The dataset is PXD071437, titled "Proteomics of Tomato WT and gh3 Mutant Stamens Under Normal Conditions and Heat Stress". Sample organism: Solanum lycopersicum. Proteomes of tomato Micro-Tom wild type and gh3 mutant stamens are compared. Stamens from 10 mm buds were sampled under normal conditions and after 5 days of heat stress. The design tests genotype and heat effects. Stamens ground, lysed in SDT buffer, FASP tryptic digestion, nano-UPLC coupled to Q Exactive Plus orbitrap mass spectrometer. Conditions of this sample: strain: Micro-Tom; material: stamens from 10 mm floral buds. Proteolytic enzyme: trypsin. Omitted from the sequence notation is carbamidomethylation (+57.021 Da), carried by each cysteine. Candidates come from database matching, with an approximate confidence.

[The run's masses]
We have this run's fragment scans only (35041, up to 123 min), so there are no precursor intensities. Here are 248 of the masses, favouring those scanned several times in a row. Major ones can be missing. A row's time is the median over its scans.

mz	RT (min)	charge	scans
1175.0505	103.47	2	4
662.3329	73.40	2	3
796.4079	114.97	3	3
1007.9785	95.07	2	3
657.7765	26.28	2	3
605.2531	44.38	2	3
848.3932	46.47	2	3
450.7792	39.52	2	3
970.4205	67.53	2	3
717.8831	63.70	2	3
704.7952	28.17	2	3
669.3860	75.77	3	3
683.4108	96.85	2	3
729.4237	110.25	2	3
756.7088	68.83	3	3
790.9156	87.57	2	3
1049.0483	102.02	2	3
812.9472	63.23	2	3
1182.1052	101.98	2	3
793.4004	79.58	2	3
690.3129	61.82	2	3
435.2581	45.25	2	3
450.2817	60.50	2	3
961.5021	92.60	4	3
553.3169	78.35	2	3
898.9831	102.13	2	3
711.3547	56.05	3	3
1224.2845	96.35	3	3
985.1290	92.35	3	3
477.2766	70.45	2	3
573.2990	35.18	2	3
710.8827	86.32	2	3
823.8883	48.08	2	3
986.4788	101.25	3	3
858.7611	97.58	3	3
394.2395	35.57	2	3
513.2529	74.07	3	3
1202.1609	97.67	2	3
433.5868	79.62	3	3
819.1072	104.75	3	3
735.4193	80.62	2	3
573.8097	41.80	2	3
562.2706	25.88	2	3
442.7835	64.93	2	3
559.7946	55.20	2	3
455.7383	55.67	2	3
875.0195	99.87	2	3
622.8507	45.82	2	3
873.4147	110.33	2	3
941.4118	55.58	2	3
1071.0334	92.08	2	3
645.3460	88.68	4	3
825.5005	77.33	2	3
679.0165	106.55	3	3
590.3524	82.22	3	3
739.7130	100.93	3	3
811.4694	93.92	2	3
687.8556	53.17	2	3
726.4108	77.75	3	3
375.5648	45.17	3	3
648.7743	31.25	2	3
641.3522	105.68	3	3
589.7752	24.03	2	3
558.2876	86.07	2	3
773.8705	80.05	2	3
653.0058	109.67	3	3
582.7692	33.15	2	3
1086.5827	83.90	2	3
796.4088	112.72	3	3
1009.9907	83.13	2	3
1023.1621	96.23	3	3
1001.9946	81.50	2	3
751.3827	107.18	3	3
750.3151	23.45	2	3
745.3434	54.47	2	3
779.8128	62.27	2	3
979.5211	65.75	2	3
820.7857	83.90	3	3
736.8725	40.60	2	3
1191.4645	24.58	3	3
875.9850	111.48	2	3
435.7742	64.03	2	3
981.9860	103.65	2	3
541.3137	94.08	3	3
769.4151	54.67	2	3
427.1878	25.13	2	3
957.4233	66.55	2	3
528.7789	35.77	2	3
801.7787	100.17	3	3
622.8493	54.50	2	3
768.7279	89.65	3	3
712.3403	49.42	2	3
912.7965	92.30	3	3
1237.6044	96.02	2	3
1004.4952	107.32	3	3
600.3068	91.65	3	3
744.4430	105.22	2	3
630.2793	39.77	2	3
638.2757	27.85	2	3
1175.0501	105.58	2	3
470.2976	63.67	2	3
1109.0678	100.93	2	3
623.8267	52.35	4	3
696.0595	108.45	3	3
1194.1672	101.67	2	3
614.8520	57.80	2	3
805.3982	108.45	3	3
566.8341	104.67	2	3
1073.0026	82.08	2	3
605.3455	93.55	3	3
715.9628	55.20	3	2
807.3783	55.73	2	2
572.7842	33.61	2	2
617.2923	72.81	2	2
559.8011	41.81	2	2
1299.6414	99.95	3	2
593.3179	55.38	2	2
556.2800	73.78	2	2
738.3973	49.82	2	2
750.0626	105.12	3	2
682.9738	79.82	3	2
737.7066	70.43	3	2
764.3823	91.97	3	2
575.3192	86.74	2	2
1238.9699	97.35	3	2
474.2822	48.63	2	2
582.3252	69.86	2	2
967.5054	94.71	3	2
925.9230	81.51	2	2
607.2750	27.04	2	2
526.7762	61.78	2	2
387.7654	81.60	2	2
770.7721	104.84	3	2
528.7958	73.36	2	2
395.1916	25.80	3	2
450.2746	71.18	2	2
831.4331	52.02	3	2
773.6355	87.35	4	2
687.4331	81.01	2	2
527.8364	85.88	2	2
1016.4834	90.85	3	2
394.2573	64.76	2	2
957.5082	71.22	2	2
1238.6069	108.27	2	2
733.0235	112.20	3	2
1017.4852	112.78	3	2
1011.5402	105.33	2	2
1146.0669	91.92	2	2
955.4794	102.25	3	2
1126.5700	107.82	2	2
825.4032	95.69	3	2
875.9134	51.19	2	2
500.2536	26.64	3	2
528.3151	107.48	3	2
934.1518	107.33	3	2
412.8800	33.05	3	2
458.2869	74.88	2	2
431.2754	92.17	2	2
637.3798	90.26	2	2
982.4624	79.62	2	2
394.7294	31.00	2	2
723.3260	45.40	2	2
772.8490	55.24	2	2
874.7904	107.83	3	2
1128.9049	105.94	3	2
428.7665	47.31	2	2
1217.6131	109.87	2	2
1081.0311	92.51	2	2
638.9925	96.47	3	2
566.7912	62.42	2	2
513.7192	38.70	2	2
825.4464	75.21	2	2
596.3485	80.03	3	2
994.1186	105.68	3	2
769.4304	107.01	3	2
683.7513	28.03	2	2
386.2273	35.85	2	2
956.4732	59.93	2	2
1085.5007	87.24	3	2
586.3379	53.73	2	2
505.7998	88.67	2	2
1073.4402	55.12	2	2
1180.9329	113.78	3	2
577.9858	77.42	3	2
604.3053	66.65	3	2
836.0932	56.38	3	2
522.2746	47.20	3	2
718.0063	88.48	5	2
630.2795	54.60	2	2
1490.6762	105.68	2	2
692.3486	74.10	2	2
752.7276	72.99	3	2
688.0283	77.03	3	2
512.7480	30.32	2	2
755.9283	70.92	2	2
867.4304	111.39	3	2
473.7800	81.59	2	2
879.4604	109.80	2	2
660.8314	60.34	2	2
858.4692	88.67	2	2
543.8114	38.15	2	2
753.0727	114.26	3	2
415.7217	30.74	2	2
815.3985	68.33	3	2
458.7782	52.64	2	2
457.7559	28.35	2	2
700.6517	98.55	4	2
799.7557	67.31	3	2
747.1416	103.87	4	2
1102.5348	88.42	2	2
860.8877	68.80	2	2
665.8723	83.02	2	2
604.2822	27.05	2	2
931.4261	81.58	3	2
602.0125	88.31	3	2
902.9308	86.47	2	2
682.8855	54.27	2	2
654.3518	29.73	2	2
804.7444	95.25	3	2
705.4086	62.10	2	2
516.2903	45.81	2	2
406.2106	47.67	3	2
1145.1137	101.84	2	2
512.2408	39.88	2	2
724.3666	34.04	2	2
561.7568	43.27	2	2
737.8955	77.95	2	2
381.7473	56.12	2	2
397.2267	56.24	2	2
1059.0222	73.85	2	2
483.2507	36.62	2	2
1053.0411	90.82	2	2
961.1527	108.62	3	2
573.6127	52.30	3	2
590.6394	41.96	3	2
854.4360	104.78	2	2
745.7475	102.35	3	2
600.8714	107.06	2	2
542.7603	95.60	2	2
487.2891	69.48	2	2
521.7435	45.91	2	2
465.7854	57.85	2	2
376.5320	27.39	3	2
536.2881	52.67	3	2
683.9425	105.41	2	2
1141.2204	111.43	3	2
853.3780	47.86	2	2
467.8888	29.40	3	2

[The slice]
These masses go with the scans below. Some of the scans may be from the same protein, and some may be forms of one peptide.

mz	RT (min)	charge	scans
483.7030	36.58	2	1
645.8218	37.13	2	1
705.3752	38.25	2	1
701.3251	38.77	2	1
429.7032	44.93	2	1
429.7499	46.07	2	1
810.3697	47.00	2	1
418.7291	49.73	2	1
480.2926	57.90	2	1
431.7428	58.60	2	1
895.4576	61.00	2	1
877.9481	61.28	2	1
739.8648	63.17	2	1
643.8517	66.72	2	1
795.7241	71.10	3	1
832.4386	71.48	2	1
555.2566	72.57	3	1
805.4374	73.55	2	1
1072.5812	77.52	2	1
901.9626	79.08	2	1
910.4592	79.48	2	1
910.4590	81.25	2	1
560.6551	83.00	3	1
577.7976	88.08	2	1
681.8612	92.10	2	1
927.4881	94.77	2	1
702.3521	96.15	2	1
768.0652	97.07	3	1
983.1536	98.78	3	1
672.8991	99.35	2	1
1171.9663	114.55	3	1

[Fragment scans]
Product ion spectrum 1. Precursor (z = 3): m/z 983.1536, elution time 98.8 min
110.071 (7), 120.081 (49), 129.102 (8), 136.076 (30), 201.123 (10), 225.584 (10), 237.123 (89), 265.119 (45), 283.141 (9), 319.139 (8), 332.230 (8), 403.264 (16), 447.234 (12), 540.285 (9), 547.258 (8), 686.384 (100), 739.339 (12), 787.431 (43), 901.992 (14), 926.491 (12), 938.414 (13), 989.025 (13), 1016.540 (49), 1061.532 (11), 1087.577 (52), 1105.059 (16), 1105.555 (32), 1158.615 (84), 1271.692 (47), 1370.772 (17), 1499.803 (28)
Likeliest peptide: TYFGNGVSFGDGFVEVLAATQTPGEAGKK (near certain)
Fragment annotation: 120.081: immonium F | 129.102: y1-H2O | 136.076: immonium Y | 237.123: a2 | 265.119: b2 | 319.139: FGN internal | 332.230: y3 | 403.264: y4 | 686.384: y7 | 739.339: b7 | 787.431: y8 | 901.992: y18^2 | 1016.540: y10 | 1061.532: y21^2 | 1087.577: y11 | 1105.059: y22^2 | 1105.555: y22^2+i | 1158.615: y12 | 1271.692: y13 | 1370.772: y14 | 1499.803: y15

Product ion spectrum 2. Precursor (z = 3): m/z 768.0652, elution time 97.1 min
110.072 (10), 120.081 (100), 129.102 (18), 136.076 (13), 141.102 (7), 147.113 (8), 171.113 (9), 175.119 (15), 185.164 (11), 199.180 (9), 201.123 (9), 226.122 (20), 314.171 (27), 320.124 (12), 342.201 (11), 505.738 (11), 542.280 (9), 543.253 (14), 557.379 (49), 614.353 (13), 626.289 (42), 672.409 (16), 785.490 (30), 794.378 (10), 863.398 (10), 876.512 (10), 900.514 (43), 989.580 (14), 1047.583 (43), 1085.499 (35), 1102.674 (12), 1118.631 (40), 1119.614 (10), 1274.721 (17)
Likeliest peptide: LHSSSNPASFGVAFDIDGVLLR (near certain)
Fragment annotation: 110.072: immonium H | 120.081: immonium F | 171.113: VA internal | 175.119: y1 | 505.738: b10-H2O^2 | 543.253: b11^2 | 557.379: y5 | 626.289: b6 | 672.409: y6 | 785.490: y7 | 794.378: b8 | 863.398: b9-H2O | 900.514: y8 | 1047.583: y9 | 1085.499: b11 | 1118.631: y10 | 1274.721: y12

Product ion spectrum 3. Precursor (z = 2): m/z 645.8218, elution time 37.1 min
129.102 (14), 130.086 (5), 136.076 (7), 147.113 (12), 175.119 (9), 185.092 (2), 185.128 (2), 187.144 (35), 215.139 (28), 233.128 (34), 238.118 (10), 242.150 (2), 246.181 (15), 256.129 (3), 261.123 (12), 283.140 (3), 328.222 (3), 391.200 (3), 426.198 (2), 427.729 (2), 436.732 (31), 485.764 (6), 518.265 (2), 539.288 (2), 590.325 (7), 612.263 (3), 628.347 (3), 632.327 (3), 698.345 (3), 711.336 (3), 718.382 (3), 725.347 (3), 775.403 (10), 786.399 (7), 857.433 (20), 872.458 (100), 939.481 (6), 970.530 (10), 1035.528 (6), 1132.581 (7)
Likeliest peptide: ASPYPGQSSLQR (very likely)
Fragment annotation: 136.076: immonium Y | 175.119: y1 | 185.092: SP internal | 233.128: PY-CO internal | 238.118: b3-H2O | 242.150: LQ internal | 256.129: b3 | 261.123: PY internal | 283.140: PGQ internal | 427.729: y8-H2O^2 | 436.732: y8^2 | 518.265: y9^2 | 590.325: y5 | 718.382: y6 | 775.403: y7 | 872.458: y8 | 1035.528: y9 | 1132.581: y10

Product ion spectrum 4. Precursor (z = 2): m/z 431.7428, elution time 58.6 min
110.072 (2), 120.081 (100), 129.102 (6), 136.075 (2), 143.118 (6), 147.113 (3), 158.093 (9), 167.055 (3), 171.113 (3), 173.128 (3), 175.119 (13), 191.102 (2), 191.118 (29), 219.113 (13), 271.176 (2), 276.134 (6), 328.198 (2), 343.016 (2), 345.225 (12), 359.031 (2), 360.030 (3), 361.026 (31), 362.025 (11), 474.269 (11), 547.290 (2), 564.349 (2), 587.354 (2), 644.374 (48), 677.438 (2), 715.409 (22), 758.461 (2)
Likeliest peptide: FAGIEGLR (near certain)
Fragment annotation: 120.081: immonium F | 143.118: GI-CO internal | 158.093: y1-NH3 | 171.113: GI internal | 175.119: y1 | 191.118: a2 | 219.113: b2 | 271.176: y2-NH3 | 276.134: b3 | 328.198: y3-NH3 | 345.225: y3 | 474.269: y4 | 587.354: y5 | 644.374: y6 | 715.409: y7

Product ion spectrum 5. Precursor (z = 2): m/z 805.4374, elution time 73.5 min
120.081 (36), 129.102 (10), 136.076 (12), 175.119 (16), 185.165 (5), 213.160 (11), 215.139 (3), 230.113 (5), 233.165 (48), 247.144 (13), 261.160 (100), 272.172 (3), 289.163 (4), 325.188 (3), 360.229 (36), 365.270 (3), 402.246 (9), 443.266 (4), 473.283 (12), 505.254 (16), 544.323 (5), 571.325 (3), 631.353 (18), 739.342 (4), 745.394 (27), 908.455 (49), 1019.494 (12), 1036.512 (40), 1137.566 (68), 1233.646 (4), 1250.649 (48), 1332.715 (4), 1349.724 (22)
Likeliest peptide: IFVLTQYNSAALNR (near certain)
Fragment annotation: 120.081: immonium F | 136.076: immonium Y | 175.119: y1 | 185.165: VL-CO internal | 213.160: VL internal | 215.139: LT internal | 230.113: TQ internal | 233.165: a2 | 247.144: FV internal | 261.160: b2 | 289.163: y2 | 360.229: b3 | 402.246: y3 | 473.283: y4 | 544.323: y5 | 631.353: y6 | 745.394: y7 | 908.455: y8 | 1019.494: y9-NH3 | 1036.512: y9 | 1137.566: y10 | 1250.649: y11 | 1349.724: y12

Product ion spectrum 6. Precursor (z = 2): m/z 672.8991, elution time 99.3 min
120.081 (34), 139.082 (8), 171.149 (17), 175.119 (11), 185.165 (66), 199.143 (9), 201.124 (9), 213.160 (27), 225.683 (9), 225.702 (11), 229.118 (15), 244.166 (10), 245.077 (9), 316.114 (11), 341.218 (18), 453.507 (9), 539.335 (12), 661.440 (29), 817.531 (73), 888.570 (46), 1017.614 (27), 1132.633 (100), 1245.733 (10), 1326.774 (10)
Likeliest peptide: VLDEAGVILLFR (near certain)
Fragment annotation: 120.081: immonium F | 175.119: y1 | 185.165: a2 | 201.124: LD-CO internal | 213.160: b2 | 229.118: LD internal | 245.077: DE internal | 316.114: DEA internal | 341.218: AGVI internal | 661.440: y5 | 817.531: y7 | 888.570: y8 | 1017.614: y9 | 1132.633: y10 | 1245.733: y11

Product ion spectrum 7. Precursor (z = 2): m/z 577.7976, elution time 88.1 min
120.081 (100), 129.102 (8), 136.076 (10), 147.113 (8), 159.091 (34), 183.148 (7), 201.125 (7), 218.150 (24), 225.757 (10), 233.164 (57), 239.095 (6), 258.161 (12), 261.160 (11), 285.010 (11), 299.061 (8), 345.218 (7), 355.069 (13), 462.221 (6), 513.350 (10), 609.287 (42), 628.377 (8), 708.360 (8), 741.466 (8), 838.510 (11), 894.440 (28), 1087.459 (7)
Likeliest peptide: FIWVFEDAK (near certain)
Fragment annotation: 120.081: immonium F | 129.102: y1-H2O | 147.113: y1 | 159.091: immonium W | 201.125: y2-NH3 | 218.150: y2 | 233.164: a2 | 261.160: b2 | 462.221: y4 | 609.287: y5 | 708.360: y6 | 894.440: y7

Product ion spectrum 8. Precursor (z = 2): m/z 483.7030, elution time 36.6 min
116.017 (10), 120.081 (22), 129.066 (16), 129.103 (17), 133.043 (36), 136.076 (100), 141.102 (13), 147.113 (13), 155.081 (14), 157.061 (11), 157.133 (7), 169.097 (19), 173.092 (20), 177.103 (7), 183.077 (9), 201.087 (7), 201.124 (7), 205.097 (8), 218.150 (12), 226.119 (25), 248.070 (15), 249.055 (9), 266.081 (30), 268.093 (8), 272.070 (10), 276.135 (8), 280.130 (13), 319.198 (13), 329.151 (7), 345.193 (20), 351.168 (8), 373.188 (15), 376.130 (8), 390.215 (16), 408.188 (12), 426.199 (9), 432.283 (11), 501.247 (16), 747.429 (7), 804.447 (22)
Likeliest peptide: EAPAGFQCS (very likely)
Fragment annotation: 120.081: immonium F | 133.043: immonium C(cam) | 173.092: a2 | 183.077: b2-H2O | 201.087: b2 | 226.119: PAG internal | 248.070: y2-H2O | 266.081: y2 | 276.135: AGF internal | 280.130: b3-H2O | 351.168: b4-H2O | 373.188: PAGF internal | 376.130: y3-H2O | 408.188: b5-H2O | 426.199: b5 | 501.247: PAGFQ internal

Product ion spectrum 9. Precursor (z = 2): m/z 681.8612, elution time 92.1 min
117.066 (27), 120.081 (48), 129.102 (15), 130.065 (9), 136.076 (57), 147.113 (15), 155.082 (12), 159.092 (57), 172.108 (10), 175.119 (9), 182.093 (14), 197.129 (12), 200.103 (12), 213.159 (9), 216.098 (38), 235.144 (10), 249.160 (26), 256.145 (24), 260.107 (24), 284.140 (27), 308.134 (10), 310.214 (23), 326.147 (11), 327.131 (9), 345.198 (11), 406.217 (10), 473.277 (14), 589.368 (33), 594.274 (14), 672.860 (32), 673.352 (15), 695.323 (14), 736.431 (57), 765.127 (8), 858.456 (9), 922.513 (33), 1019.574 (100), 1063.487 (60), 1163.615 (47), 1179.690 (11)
Likeliest peptide: QAGSPWFSILTR (near certain)
Fragment annotation: 120.081: immonium F | 159.092: immonium W | 172.108: a2 | 175.119: y1 | 182.093: b2-H2O | 200.103: b2 | 216.098: AGS internal | 256.145: PW-CO internal | 284.140: PW internal | 326.147: b4-H2O | 327.131: b4-NH3 | 589.368: y5 | 672.860: p-H2O^2 | 673.352: p-NH3^2 | 736.431: y6 | 922.513: y7 | 1019.574: y8 | 1163.615: y10

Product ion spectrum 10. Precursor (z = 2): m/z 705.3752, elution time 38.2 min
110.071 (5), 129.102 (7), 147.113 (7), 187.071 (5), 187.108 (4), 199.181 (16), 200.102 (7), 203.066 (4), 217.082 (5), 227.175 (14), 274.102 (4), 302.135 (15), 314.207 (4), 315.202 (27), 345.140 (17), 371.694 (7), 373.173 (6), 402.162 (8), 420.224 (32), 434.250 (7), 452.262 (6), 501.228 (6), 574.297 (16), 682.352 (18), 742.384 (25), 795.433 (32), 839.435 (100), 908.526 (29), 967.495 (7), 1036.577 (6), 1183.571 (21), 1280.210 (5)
Likeliest peptide: ILSEQPPAPTSNR (very likely)
Fragment annotation: 199.181: a2 | 217.082: SE internal | 227.175: b2 | 314.207: b3 | 345.140: SEQ internal | 371.694: y7^2 | 420.224: y8^2 | 574.297: y5 | 742.384: y7 | 839.435: y8 | 967.495: y9 | 1183.571: y11
Likely also present: VSDAQIITEHPAK/2 at m/z 704.88, with 147.113: y1 | 187.108: b2 | 302.135: b3 | 315.202: y3 | 373.173: b4 | 452.262: y4 | 501.228: b5 | 682.352: y6 | 795.433: y7 | 1036.577: y9

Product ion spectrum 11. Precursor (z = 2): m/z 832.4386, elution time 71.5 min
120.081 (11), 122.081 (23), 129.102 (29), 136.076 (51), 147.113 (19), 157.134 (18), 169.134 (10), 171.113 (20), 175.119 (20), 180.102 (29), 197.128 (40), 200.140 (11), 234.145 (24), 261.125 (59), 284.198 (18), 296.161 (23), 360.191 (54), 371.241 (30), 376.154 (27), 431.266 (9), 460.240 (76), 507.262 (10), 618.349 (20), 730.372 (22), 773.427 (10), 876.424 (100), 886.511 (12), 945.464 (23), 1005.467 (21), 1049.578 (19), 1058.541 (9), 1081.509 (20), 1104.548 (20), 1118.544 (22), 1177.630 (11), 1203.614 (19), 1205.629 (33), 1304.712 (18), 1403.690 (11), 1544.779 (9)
Likeliest peptide: VPYVFLTNGGGVPESK (near certain)
Fragment annotation: 120.081: immonium F | 129.102: y1-H2O | 136.076: immonium Y | 147.113: y1 | 169.134: a2 | 197.128: b2 | 234.145: y2 | 360.191: b3 | 460.240: y4 | 507.262: PYVF internal | 730.372: y8 | 945.464: y10 | 1058.541: y11

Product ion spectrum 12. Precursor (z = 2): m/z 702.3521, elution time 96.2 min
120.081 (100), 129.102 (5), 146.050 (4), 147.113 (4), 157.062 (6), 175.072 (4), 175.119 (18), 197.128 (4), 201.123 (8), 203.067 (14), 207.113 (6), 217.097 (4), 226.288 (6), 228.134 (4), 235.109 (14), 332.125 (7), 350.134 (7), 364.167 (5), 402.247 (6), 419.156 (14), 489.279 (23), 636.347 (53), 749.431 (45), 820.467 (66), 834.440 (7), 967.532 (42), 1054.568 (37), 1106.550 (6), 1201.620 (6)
Likeliest peptide: SDFSFALFSGGLR (near certain)
Fragment annotation: 120.081: immonium F | 175.072: a2 | 175.119: y1 | 203.067: b2 | 207.113: FS-CO internal | 217.097: FS-H2O internal | 228.134: GGL internal | 235.109: FS internal | 332.125: b3-H2O | 350.134: b3 | 402.247: y4 | 419.156: b4-H2O | 489.279: y5 | 636.347: y6 | 749.431: y7 | 820.467: y8 | 967.532: y9 | 1054.568: y10

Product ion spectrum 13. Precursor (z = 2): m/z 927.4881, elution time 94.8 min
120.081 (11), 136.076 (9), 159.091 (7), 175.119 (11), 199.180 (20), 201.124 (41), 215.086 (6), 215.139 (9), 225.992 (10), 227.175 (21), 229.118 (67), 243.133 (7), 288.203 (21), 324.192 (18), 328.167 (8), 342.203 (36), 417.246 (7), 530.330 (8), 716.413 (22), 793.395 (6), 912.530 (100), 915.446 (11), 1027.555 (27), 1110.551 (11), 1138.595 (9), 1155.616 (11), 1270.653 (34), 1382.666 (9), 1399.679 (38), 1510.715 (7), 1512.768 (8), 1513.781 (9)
Likeliest peptide: EVLLEDQDPVWLELR (near certain)
Fragment annotation: 159.091: immonium W | 175.119: y1 | 199.180: LL-CO internal | 201.124: a2 | 215.139: LE-CO internal | 227.175: LL internal | 229.118: b2 | 243.133: LE internal | 288.203: y2 | 324.192: b3-H2O | 342.203: b3 | 417.246: y3 | 530.330: y4 | 716.413: y5 | 912.530: y7 | 1027.555: y8 | 1138.595: y9-NH3 | 1155.616: y9 | 1270.653: y10 | 1382.666: y11-NH3 | 1399.679: y11 | 1512.768: y12 | 1513.781: y12+i

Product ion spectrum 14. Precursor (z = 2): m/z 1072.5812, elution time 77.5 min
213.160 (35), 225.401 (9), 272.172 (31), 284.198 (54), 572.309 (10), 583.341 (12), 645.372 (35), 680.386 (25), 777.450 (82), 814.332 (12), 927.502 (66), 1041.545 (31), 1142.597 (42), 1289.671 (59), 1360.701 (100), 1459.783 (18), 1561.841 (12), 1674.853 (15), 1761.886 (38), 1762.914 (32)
Likeliest peptide: LVAVSNTVAFTNPNAPLYPR (near certain)
Fragment annotation: 213.160: b2 | 272.172: y2 | 284.198: b3 | 645.372: y5 | 927.502: y8 | 1041.545: y9 | 1142.597: y10 | 1289.671: y11 | 1360.701: y12 | 1459.783: y13 | 1674.853: y15 | 1761.886: y16

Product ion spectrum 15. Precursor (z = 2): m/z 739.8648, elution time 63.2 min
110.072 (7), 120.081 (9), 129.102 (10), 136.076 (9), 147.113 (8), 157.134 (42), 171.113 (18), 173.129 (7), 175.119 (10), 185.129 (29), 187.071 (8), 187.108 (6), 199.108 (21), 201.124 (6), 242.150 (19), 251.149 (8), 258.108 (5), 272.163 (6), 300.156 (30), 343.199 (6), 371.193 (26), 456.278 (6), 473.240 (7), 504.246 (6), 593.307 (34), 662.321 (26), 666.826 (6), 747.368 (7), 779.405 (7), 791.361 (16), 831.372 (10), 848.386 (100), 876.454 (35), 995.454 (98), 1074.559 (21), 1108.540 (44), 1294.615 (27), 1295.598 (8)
Likeliest peptide: ALGELFGESAQNSR (near certain)
Fragment annotation: 120.081: immonium F | 157.134: a2 | 171.113: LG internal | 175.119: y1 | 185.129: b2 | 187.071: GE internal | 242.150: b3 | 300.156: LGE internal | 343.199: a4 | 371.193: b4 | 662.321: y6 | 791.361: y7 | 848.386: y8 | 995.454: y9 | 1108.540: y10

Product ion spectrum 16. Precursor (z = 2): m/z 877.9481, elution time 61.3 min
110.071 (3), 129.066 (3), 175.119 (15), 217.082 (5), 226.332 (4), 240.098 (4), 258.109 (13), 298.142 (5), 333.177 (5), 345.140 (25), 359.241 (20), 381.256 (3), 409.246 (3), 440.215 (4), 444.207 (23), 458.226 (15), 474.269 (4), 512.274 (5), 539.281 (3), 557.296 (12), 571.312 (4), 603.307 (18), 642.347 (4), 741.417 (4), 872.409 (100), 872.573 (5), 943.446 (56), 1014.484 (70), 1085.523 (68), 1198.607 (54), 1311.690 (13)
Likeliest peptide: NTEVIGYMDLLKACK (toss-up)
Fragment annotation: 345.140: b3 | 444.207: b4 | 539.281: b5-H2O | 557.296: b5 | 1198.607: y10 | 1311.690: y11

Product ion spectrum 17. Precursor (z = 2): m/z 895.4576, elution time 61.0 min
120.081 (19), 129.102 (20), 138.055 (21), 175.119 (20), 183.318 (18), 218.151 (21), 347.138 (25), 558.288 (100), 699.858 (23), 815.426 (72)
Likeliest peptide: AM(ox)QVDTTLVGLSPQDAK (very likely)
Fragment annotation: 129.102: y1-H2O | 218.151: y2 | 347.138: b3 | 558.288: y5 | 815.426: y8

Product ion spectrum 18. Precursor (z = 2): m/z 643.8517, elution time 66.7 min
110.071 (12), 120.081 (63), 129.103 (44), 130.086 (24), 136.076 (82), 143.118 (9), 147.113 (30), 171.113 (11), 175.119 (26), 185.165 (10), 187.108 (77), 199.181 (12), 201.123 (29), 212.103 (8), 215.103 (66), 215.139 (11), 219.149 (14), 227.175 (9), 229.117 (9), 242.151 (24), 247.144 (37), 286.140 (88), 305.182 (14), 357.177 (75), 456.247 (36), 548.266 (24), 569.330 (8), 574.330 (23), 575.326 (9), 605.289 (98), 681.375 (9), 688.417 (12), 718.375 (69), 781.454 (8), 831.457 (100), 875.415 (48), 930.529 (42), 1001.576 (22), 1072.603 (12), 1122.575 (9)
Likeliest peptide: DVAAVILGGGEGTK (near certain)
Fragment annotation: 129.103: y1-H2O | 130.086: y1-NH3 | 143.118: VA-CO internal | 147.113: y1 | 171.113: VA internal | 187.108: a2 | 199.181: IL-CO internal | 215.103: b2 | 227.175: IL internal | 242.151: VAA internal | 286.140: b3 | 305.182: y3 | 357.177: b4 | 456.247: b5 | 548.266: y6 | 569.330: b6 | 605.289: y7 | 718.375: y8 | 831.457: y9 | 930.529: y10 | 1072.603: y12 | 1122.575: b13-H2O

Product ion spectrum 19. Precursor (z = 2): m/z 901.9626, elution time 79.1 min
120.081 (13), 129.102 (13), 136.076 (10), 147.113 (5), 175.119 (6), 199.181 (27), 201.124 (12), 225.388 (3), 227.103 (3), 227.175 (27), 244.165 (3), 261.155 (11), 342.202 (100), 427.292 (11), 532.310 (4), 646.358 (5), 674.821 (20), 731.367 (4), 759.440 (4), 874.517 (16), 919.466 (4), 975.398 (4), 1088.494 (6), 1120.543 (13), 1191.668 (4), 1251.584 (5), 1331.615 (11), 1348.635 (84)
Likeliest peptide: LIDIPMSNCINSAINK (near certain)
Fragment annotation: 129.102: y1-H2O | 147.113: y1 | 199.181: a2 | 227.175: b2 | 261.155: y2 | 342.202: b3 | 532.310: y5 | 646.358: y6 | 674.821: y12^2 | 731.367: y13^2 | 759.440: y7 | 919.466: y8 | 1120.543: y10 | 1251.584: y11 | 1331.615: y12-NH3 | 1348.635: y12

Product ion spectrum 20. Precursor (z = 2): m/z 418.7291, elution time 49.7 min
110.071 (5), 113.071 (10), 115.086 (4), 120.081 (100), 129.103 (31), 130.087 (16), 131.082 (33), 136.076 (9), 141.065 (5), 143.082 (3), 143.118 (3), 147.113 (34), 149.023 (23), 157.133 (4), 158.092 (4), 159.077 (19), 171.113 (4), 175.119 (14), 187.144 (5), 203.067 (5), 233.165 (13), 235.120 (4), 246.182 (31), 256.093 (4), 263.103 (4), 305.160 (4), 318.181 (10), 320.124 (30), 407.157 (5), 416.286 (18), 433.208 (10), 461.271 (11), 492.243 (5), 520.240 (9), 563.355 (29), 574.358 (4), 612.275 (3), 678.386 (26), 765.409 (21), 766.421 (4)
Likeliest peptide: ASDFGLVK (near certain)
Fragment annotation: 120.081: immonium F | 129.103: y1-H2O | 130.087: y1-NH3 | 131.082: a2 | 141.065: b2-H2O | 143.118: GL-CO internal | 147.113: y1 | 159.077: b2 | 171.113: GL internal | 203.067: SD internal | 246.182: y2 | 256.093: b3-H2O | 263.103: DF internal | 318.181: FGL internal | 320.124: DFG internal | 407.157: SDFG internal | 416.286: y4 | 433.208: DFGL internal | 563.355: y5 | 678.386: y6 | 765.409: y7

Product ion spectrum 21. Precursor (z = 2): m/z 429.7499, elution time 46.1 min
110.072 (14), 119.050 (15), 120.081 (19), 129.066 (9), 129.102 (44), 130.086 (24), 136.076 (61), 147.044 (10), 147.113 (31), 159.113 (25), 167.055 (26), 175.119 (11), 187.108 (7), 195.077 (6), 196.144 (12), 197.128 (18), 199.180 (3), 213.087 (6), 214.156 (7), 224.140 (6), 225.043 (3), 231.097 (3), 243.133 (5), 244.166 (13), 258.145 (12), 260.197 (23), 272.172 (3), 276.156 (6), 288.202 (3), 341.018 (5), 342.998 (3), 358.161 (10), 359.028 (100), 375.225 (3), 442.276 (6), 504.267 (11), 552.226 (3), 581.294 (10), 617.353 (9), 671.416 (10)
Likeliest peptide: QIIEDLK (near certain)
Fragment annotation: 129.102: y1-H2O | 130.086: y1-NH3 | 147.113: y1 | 214.156: a2 | 224.140: b2-H2O | 260.197: y2 | 358.161: IED internal | 375.225: y3 | 504.267: y4 | 581.294: b5-H2O | 617.353: y5

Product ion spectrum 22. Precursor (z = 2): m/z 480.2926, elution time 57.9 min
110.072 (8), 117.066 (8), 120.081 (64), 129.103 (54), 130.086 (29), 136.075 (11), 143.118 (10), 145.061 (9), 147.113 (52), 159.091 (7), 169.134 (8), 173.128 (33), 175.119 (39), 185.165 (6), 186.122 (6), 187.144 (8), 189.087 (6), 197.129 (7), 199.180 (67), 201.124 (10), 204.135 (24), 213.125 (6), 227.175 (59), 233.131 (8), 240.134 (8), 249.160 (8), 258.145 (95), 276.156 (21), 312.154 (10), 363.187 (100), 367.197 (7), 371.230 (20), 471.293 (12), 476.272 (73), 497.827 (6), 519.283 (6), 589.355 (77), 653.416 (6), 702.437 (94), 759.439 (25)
Likeliest peptide: SGIIIISEK (near certain)
Fragment annotation: 117.066: a2 | 129.103: y1-H2O | 130.086: y1-NH3 | 145.061: b2 | 147.113: y1 | 173.128: IS-CO internal | 199.180: II-CO internal | 201.124: IS internal | 227.175: II internal | 240.134: b3-H2O | 258.145: b3 | 276.156: y2 | 363.187: y3 | 371.230: b4 | 476.272: y4 | 589.355: y5 | 702.437: y6

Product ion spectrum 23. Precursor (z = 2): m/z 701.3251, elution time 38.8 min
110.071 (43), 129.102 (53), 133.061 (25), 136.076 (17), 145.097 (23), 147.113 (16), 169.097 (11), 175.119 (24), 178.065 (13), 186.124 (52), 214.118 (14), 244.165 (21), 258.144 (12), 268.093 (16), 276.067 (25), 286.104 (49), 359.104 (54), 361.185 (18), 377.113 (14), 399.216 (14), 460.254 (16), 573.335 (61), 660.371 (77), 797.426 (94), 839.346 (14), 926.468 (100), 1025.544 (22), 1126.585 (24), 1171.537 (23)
Likeliest peptide: DCTVEHSIVGER (near certain)
Fragment annotation: 110.071: immonium H | 175.119: y1 | 276.067: b2 | 359.104: b3-H2O | 361.185: y3 | 377.113: b3 | 399.216: y7^2 | 460.254: y4 | 573.335: y5 | 660.371: y6 | 797.426: y7 | 926.468: y8 | 1025.544: y9 | 1126.585: y10

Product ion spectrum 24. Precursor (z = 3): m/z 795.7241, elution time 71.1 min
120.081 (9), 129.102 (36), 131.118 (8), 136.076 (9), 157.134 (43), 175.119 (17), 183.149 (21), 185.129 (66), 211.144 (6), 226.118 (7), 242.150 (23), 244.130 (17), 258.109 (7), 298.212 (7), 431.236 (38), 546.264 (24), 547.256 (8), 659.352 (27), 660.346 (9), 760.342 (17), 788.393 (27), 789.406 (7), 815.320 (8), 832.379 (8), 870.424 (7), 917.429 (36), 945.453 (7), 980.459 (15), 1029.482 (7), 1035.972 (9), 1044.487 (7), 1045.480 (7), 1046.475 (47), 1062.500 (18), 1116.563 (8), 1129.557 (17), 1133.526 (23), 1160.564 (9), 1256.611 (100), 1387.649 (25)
Likeliest peptide: ALLQEEADKMPIEEEIDQQR (near certain)
Fragment annotation: 157.134: a2 | 175.119: y1 | 183.149: PI-CO internal | 185.129: b2 | 211.144: PI internal | 242.150: LQ internal | 244.130: DK internal | 258.109: QE internal | 298.212: b3 | 431.236: y3 | 546.264: y4 | 659.352: y5 | 788.393: y6 | 870.424: b8 | 917.429: y7 | 980.459: y16^2 | 1035.972: y17-NH3^2 | 1044.487: y17^2 | 1046.475: y8 | 1129.557: b10 | 1256.611: y10 | 1387.649: y11

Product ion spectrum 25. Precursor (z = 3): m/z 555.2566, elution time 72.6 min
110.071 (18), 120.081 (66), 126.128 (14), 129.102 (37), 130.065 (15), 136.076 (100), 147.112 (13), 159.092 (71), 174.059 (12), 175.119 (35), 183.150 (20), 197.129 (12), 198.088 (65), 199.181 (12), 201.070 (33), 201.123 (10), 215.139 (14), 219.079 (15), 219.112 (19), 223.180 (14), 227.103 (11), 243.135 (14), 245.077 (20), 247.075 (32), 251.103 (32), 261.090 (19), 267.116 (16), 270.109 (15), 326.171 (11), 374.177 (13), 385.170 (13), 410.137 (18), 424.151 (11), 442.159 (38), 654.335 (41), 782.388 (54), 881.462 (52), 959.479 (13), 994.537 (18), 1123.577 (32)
Likeliest peptide: MDYMELVQNHIDR (near certain)
Fragment annotation: 110.071: immonium H | 136.076: immonium Y | 175.119: y1 | 219.079: a2 | 247.075: b2 | 374.177: MEL internal | 410.137: b3 | 424.151: YME internal | 654.335: y5 | 782.388: y6 | 881.462: y7 | 994.537: y8 | 1123.577: y9

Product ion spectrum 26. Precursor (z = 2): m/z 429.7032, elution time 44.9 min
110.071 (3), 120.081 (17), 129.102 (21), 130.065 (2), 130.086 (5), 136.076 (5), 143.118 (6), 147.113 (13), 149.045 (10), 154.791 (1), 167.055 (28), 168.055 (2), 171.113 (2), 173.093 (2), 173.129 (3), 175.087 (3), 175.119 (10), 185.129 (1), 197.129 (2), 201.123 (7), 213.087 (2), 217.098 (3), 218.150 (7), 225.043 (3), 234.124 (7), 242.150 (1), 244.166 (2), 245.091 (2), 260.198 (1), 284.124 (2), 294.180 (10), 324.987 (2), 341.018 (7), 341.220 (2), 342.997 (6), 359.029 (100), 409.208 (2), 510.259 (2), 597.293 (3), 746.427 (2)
Likeliest peptide: NFSTDFK (near certain)
Fragment annotation: 120.081: immonium F | 129.102: y1-H2O | 130.086: y1-NH3 | 147.113: y1 | 234.124: a2 | 245.091: b2-NH3 | 294.180: y2 | 409.208: y3 | 510.259: y4 | 597.293: y5

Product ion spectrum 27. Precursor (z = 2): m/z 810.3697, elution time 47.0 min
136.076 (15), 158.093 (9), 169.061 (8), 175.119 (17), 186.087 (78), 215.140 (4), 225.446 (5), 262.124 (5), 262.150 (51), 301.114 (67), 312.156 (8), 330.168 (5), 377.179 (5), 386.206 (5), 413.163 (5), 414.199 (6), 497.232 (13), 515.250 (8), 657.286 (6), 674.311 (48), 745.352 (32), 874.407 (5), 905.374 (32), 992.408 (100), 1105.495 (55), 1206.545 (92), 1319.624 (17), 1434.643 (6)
Likeliest peptide: NADITLSCAPAEDSR (near certain)
Fragment annotation: 158.093: a2 | 169.061: b2-NH3 | 175.119: y1 | 186.087: b2 | 215.140: IT internal | 262.150: y2 | 301.114: b3 | 312.156: DIT-H2O internal | 330.168: DIT internal | 377.179: y3 | 386.206: a4 | 414.199: b4 | 497.232: b5-H2O | 515.250: b5 | 657.286: y6-NH3 | 674.311: y6 | 745.352: y7 | 905.374: y8 | 992.408: y9 | 1105.495: y10 | 1206.545: y11 | 1319.624: y12 | 1434.643: y13

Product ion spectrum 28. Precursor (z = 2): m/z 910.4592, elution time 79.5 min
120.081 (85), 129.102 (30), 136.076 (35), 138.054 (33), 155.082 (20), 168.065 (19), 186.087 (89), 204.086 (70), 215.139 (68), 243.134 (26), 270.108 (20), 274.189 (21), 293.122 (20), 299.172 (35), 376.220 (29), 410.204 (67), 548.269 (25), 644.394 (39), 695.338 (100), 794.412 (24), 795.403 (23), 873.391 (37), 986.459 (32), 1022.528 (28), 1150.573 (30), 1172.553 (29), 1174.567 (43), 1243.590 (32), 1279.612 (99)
Likeliest peptide: ELGQLEQDLVFGDAGTK (very likely)
Fragment annotation: 120.081: immonium F | 129.102: y1-H2O | 186.087: GQ internal | 215.139: a2 | 243.134: b2 | 299.172: LGQ internal | 376.220: y4 | 410.204: b4-H2O | 548.269: y6 | 695.338: y7 | 794.412: y8 | 1022.528: y10 | 1150.573: y11 | 1279.612: y12

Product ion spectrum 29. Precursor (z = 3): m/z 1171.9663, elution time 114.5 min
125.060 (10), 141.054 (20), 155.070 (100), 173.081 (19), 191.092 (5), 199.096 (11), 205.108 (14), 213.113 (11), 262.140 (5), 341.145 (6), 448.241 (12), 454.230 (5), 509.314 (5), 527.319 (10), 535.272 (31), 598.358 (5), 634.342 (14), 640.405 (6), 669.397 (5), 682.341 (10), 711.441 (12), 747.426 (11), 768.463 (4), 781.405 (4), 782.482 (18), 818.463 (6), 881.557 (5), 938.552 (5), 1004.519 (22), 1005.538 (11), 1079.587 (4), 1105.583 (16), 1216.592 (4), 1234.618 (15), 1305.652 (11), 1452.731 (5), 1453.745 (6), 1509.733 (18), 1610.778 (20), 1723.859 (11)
Likeliest peptide: IIQTALAAVGAPENLVEVITGFAETGEALVSSVDK selected as M+1 (near certain)
Fragment annotation: 262.140: y2 | 341.145: PEN internal | 448.241: y4 | 454.230: PENL internal | 509.314: b5-H2O | 527.319: b5 | 535.272: y5 | 634.342: y6 | 640.405: b6 | 682.341: PENLVE internal | 711.441: b7 | 747.426: y7 | 782.482: b8 | 818.463: y8 | 881.557: b9 | 1004.519: y10 | 1105.583: y11 | 1216.592: y12-H2O | 1234.618: y12 | 1305.652: y13 | 1452.731: y14 | 1453.745: y14+i | 1509.733: y15 | 1610.778: y16 | 1723.859: y17

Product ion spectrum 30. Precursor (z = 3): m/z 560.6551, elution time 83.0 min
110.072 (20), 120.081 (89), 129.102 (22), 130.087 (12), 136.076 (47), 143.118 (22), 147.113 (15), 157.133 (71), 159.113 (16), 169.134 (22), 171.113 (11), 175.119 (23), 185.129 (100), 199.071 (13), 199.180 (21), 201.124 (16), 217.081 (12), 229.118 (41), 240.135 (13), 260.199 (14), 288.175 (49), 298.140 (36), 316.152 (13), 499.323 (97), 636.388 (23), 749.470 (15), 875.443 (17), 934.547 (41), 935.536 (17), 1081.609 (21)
Likeliest peptide: IAVESVFNAIHPAALK (near certain)
Fragment annotation: 110.072: immonium H | 120.081: immonium F | 129.102: y1-H2O | 130.087: y1-NH3 | 143.118: AV-CO internal | 147.113: y1 | 157.133: a2 | 171.113: AV internal | 185.129: b2 | 199.071: ES-H2O internal | 201.124: VE-CO internal | 217.081: ES internal | 229.118: VE internal | 240.135: PAA internal | 260.199: y2 | 298.140: VES-H2O internal | 316.152: VES internal | 499.323: y5 | 636.388: y6 | 749.470: y7 | 934.547: y9 | 1081.609: y10

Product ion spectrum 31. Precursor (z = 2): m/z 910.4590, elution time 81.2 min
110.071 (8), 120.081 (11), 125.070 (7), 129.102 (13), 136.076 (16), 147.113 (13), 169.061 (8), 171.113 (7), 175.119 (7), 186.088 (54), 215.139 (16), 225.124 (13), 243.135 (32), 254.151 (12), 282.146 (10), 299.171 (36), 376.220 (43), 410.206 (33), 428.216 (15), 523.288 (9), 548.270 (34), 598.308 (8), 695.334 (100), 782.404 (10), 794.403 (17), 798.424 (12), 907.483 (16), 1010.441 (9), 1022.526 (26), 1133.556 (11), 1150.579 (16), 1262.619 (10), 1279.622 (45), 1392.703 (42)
Same precursor as scan 28, but 2 min later. Shared peaks include scan 28's b2, y4, y6, y7, y8, y10, y11 and y12.
Likeliest peptide: ELGQLEQDLVFGDAGTK (very likely)
Fragment annotation: 120.081: immonium F | 129.102: y1-H2O | 147.113: y1 | 171.113: LG internal | 186.088: GQ internal | 215.139: a2 | 225.124: b2-H2O | 243.135: b2 | 282.146: b3-H2O | 299.171: LGQ internal | 376.220: y4 | 410.206: b4-H2O | 428.216: b4 | 523.288: b5-H2O | 548.270: y6 | 695.334: y7 | 794.403: y8 | 907.483: y9 | 1022.526: y10 | 1133.556: y11-NH3 | 1150.579: y11 | 1279.622: y12 | 1392.703: y13

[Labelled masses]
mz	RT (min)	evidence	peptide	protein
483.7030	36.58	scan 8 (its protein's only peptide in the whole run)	EAPAGFQCS	Bifunctional inhibitor/plant lipid transfer protein/seed storage helical domain-containing protein (A0A3Q7HSL7) (rests on one peptide)
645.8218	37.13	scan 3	ASPYPGQSSLQR	Purple acid phosphatase (A0A3Q7GFN0)
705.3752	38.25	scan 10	ILSEQPPAPTSNR	Aldehyde dehydrogenase domain-containing protein (A0A3Q7JER8)
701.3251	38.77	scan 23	DCTVEHSIVGER	AgpL1
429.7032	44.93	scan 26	NFSTDFK	Protein transport Sec1a (A0A3Q7F4H1)
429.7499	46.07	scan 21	QIIEDLK	Purple acid phosphatase (A0A3Q7GFN0)
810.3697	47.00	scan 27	NADITLSCAPAEDSR	AgpL1
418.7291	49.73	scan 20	ASDFGLVK	AgpL1
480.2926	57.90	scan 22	SGIIIISEK	AgpL1
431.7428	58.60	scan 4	FAGIEGLR	Aldehyde dehydrogenase domain-containing protein (A0A3Q7JER8)
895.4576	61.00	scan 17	AM(ox)QVDTTLVGLSPQDAK	AgpL1
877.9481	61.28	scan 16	NTEVIGYMDLLKACK (uncertain)	Calcium uniporter protein C-terminal domain-containing protein (A0A3Q7H257), if the peptide is right
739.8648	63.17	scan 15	ALGELFGESAQNSR	Protein transport Sec1a (A0A3Q7F4H1)
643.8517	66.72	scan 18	DVAAVILGGGEGTK	AgpL1
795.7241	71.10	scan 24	ALLQEEADKMPIEEEIDQQR	C3H1-type domain-containing protein (A0A3Q7HY18)
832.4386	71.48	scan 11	VPYVFLTNGGGVPESK	Hydrolase family protein / HAD-superfamily protein (A0A3Q7H3V9)
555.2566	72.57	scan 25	MDYMELVQNHIDR	AgpL1
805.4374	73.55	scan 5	IFVLTQYNSAALNR	AgpL1
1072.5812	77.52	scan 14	LVAVSNTVAFTNPNAPLYPR	Purple acid phosphatase (A0A3Q7GFN0)
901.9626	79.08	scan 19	LIDIPMSNCINSAINK	AgpL1
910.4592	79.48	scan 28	ELGQLEQDLVFGDAGTK	Protein transport Sec1a (A0A3Q7F4H1)
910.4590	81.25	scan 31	ELGQLEQDLVFGDAGTK	Protein transport Sec1a (A0A3Q7F4H1)
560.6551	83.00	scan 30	IAVESVFNAIHPAALK	Hydrolase family protein / HAD-superfamily protein (A0A3Q7H3V9)
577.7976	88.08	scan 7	FIWVFEDAK	AgpL1
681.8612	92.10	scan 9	QAGSPWFSILTR	Hydrolase family protein / HAD-superfamily protein (A0A3Q7H3V9)
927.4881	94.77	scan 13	EVLLEDQDPVWLELR	Protein transport Sec1a (A0A3Q7F4H1)
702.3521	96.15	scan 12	SDFSFALFSGGLR	Purple acid phosphatase (A0A3Q7GFN0)
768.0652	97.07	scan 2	LHSSSNPASFGVAFDIDGVLLR	Hydrolase family protein / HAD-superfamily protein (A0A3Q7H3V9)
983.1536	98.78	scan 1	TYFGNGVSFGDGFVEVLAATQTPGEAGKK	AgpL1
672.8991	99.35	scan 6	VLDEAGVILLFR	Calcium uniporter protein C-terminal domain-containing protein (A0A3Q7H257)
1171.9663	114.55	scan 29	IIQTALAAVGAPENLVEVITGFAETGEALVSSVDK selected as M+1	Aldehyde dehydrogenase domain-containing protein (A0A3Q7JER8)

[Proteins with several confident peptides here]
- Scans 1, 5, 7, 17, 18, 19, 20, 22, 23, 25 and 27: 11 peptides of Glucose-1-phosphate adenylyltransferase (AgpL1, Q15I66). These scans cover residues 91-104, 125-154, 159-187, 199-207, 225-260, 281-297, 414-425 and 507-515 of its 524 residues.
- Scans 2, 9, 11 and 30: 4 peptides of Hydrolase family protein / HAD-superfamily protein (LOC101257571, A0A3Q7H3V9). These scans cover residues 33-54, 78-93, 262-277 and 335-346 of its 382 residues.
- Scans 3, 12, 14 and 21: 4 peptides of Purple acid phosphatase (LOC101267604, A0A3Q7GFN0). These scans cover residues 137-149, 153-172, 276-287 and 318-324 of its 611 residues.
- Scans 4, 10 and 29: 3 peptides of Aldehyde dehydrogenase domain-containing protein (LOC101266919, A0A3Q7JER8). These scans cover residues 233-267, 508-515 and 577-589 of its 593 residues.
- Scans 13, 15, 26, 28 and 31: 4 peptides of Protein transport Sec1a (A0A3Q7F4H1). These scans cover residues 23-36, 162-176, 254-270 and 453-459 of its 525 residues.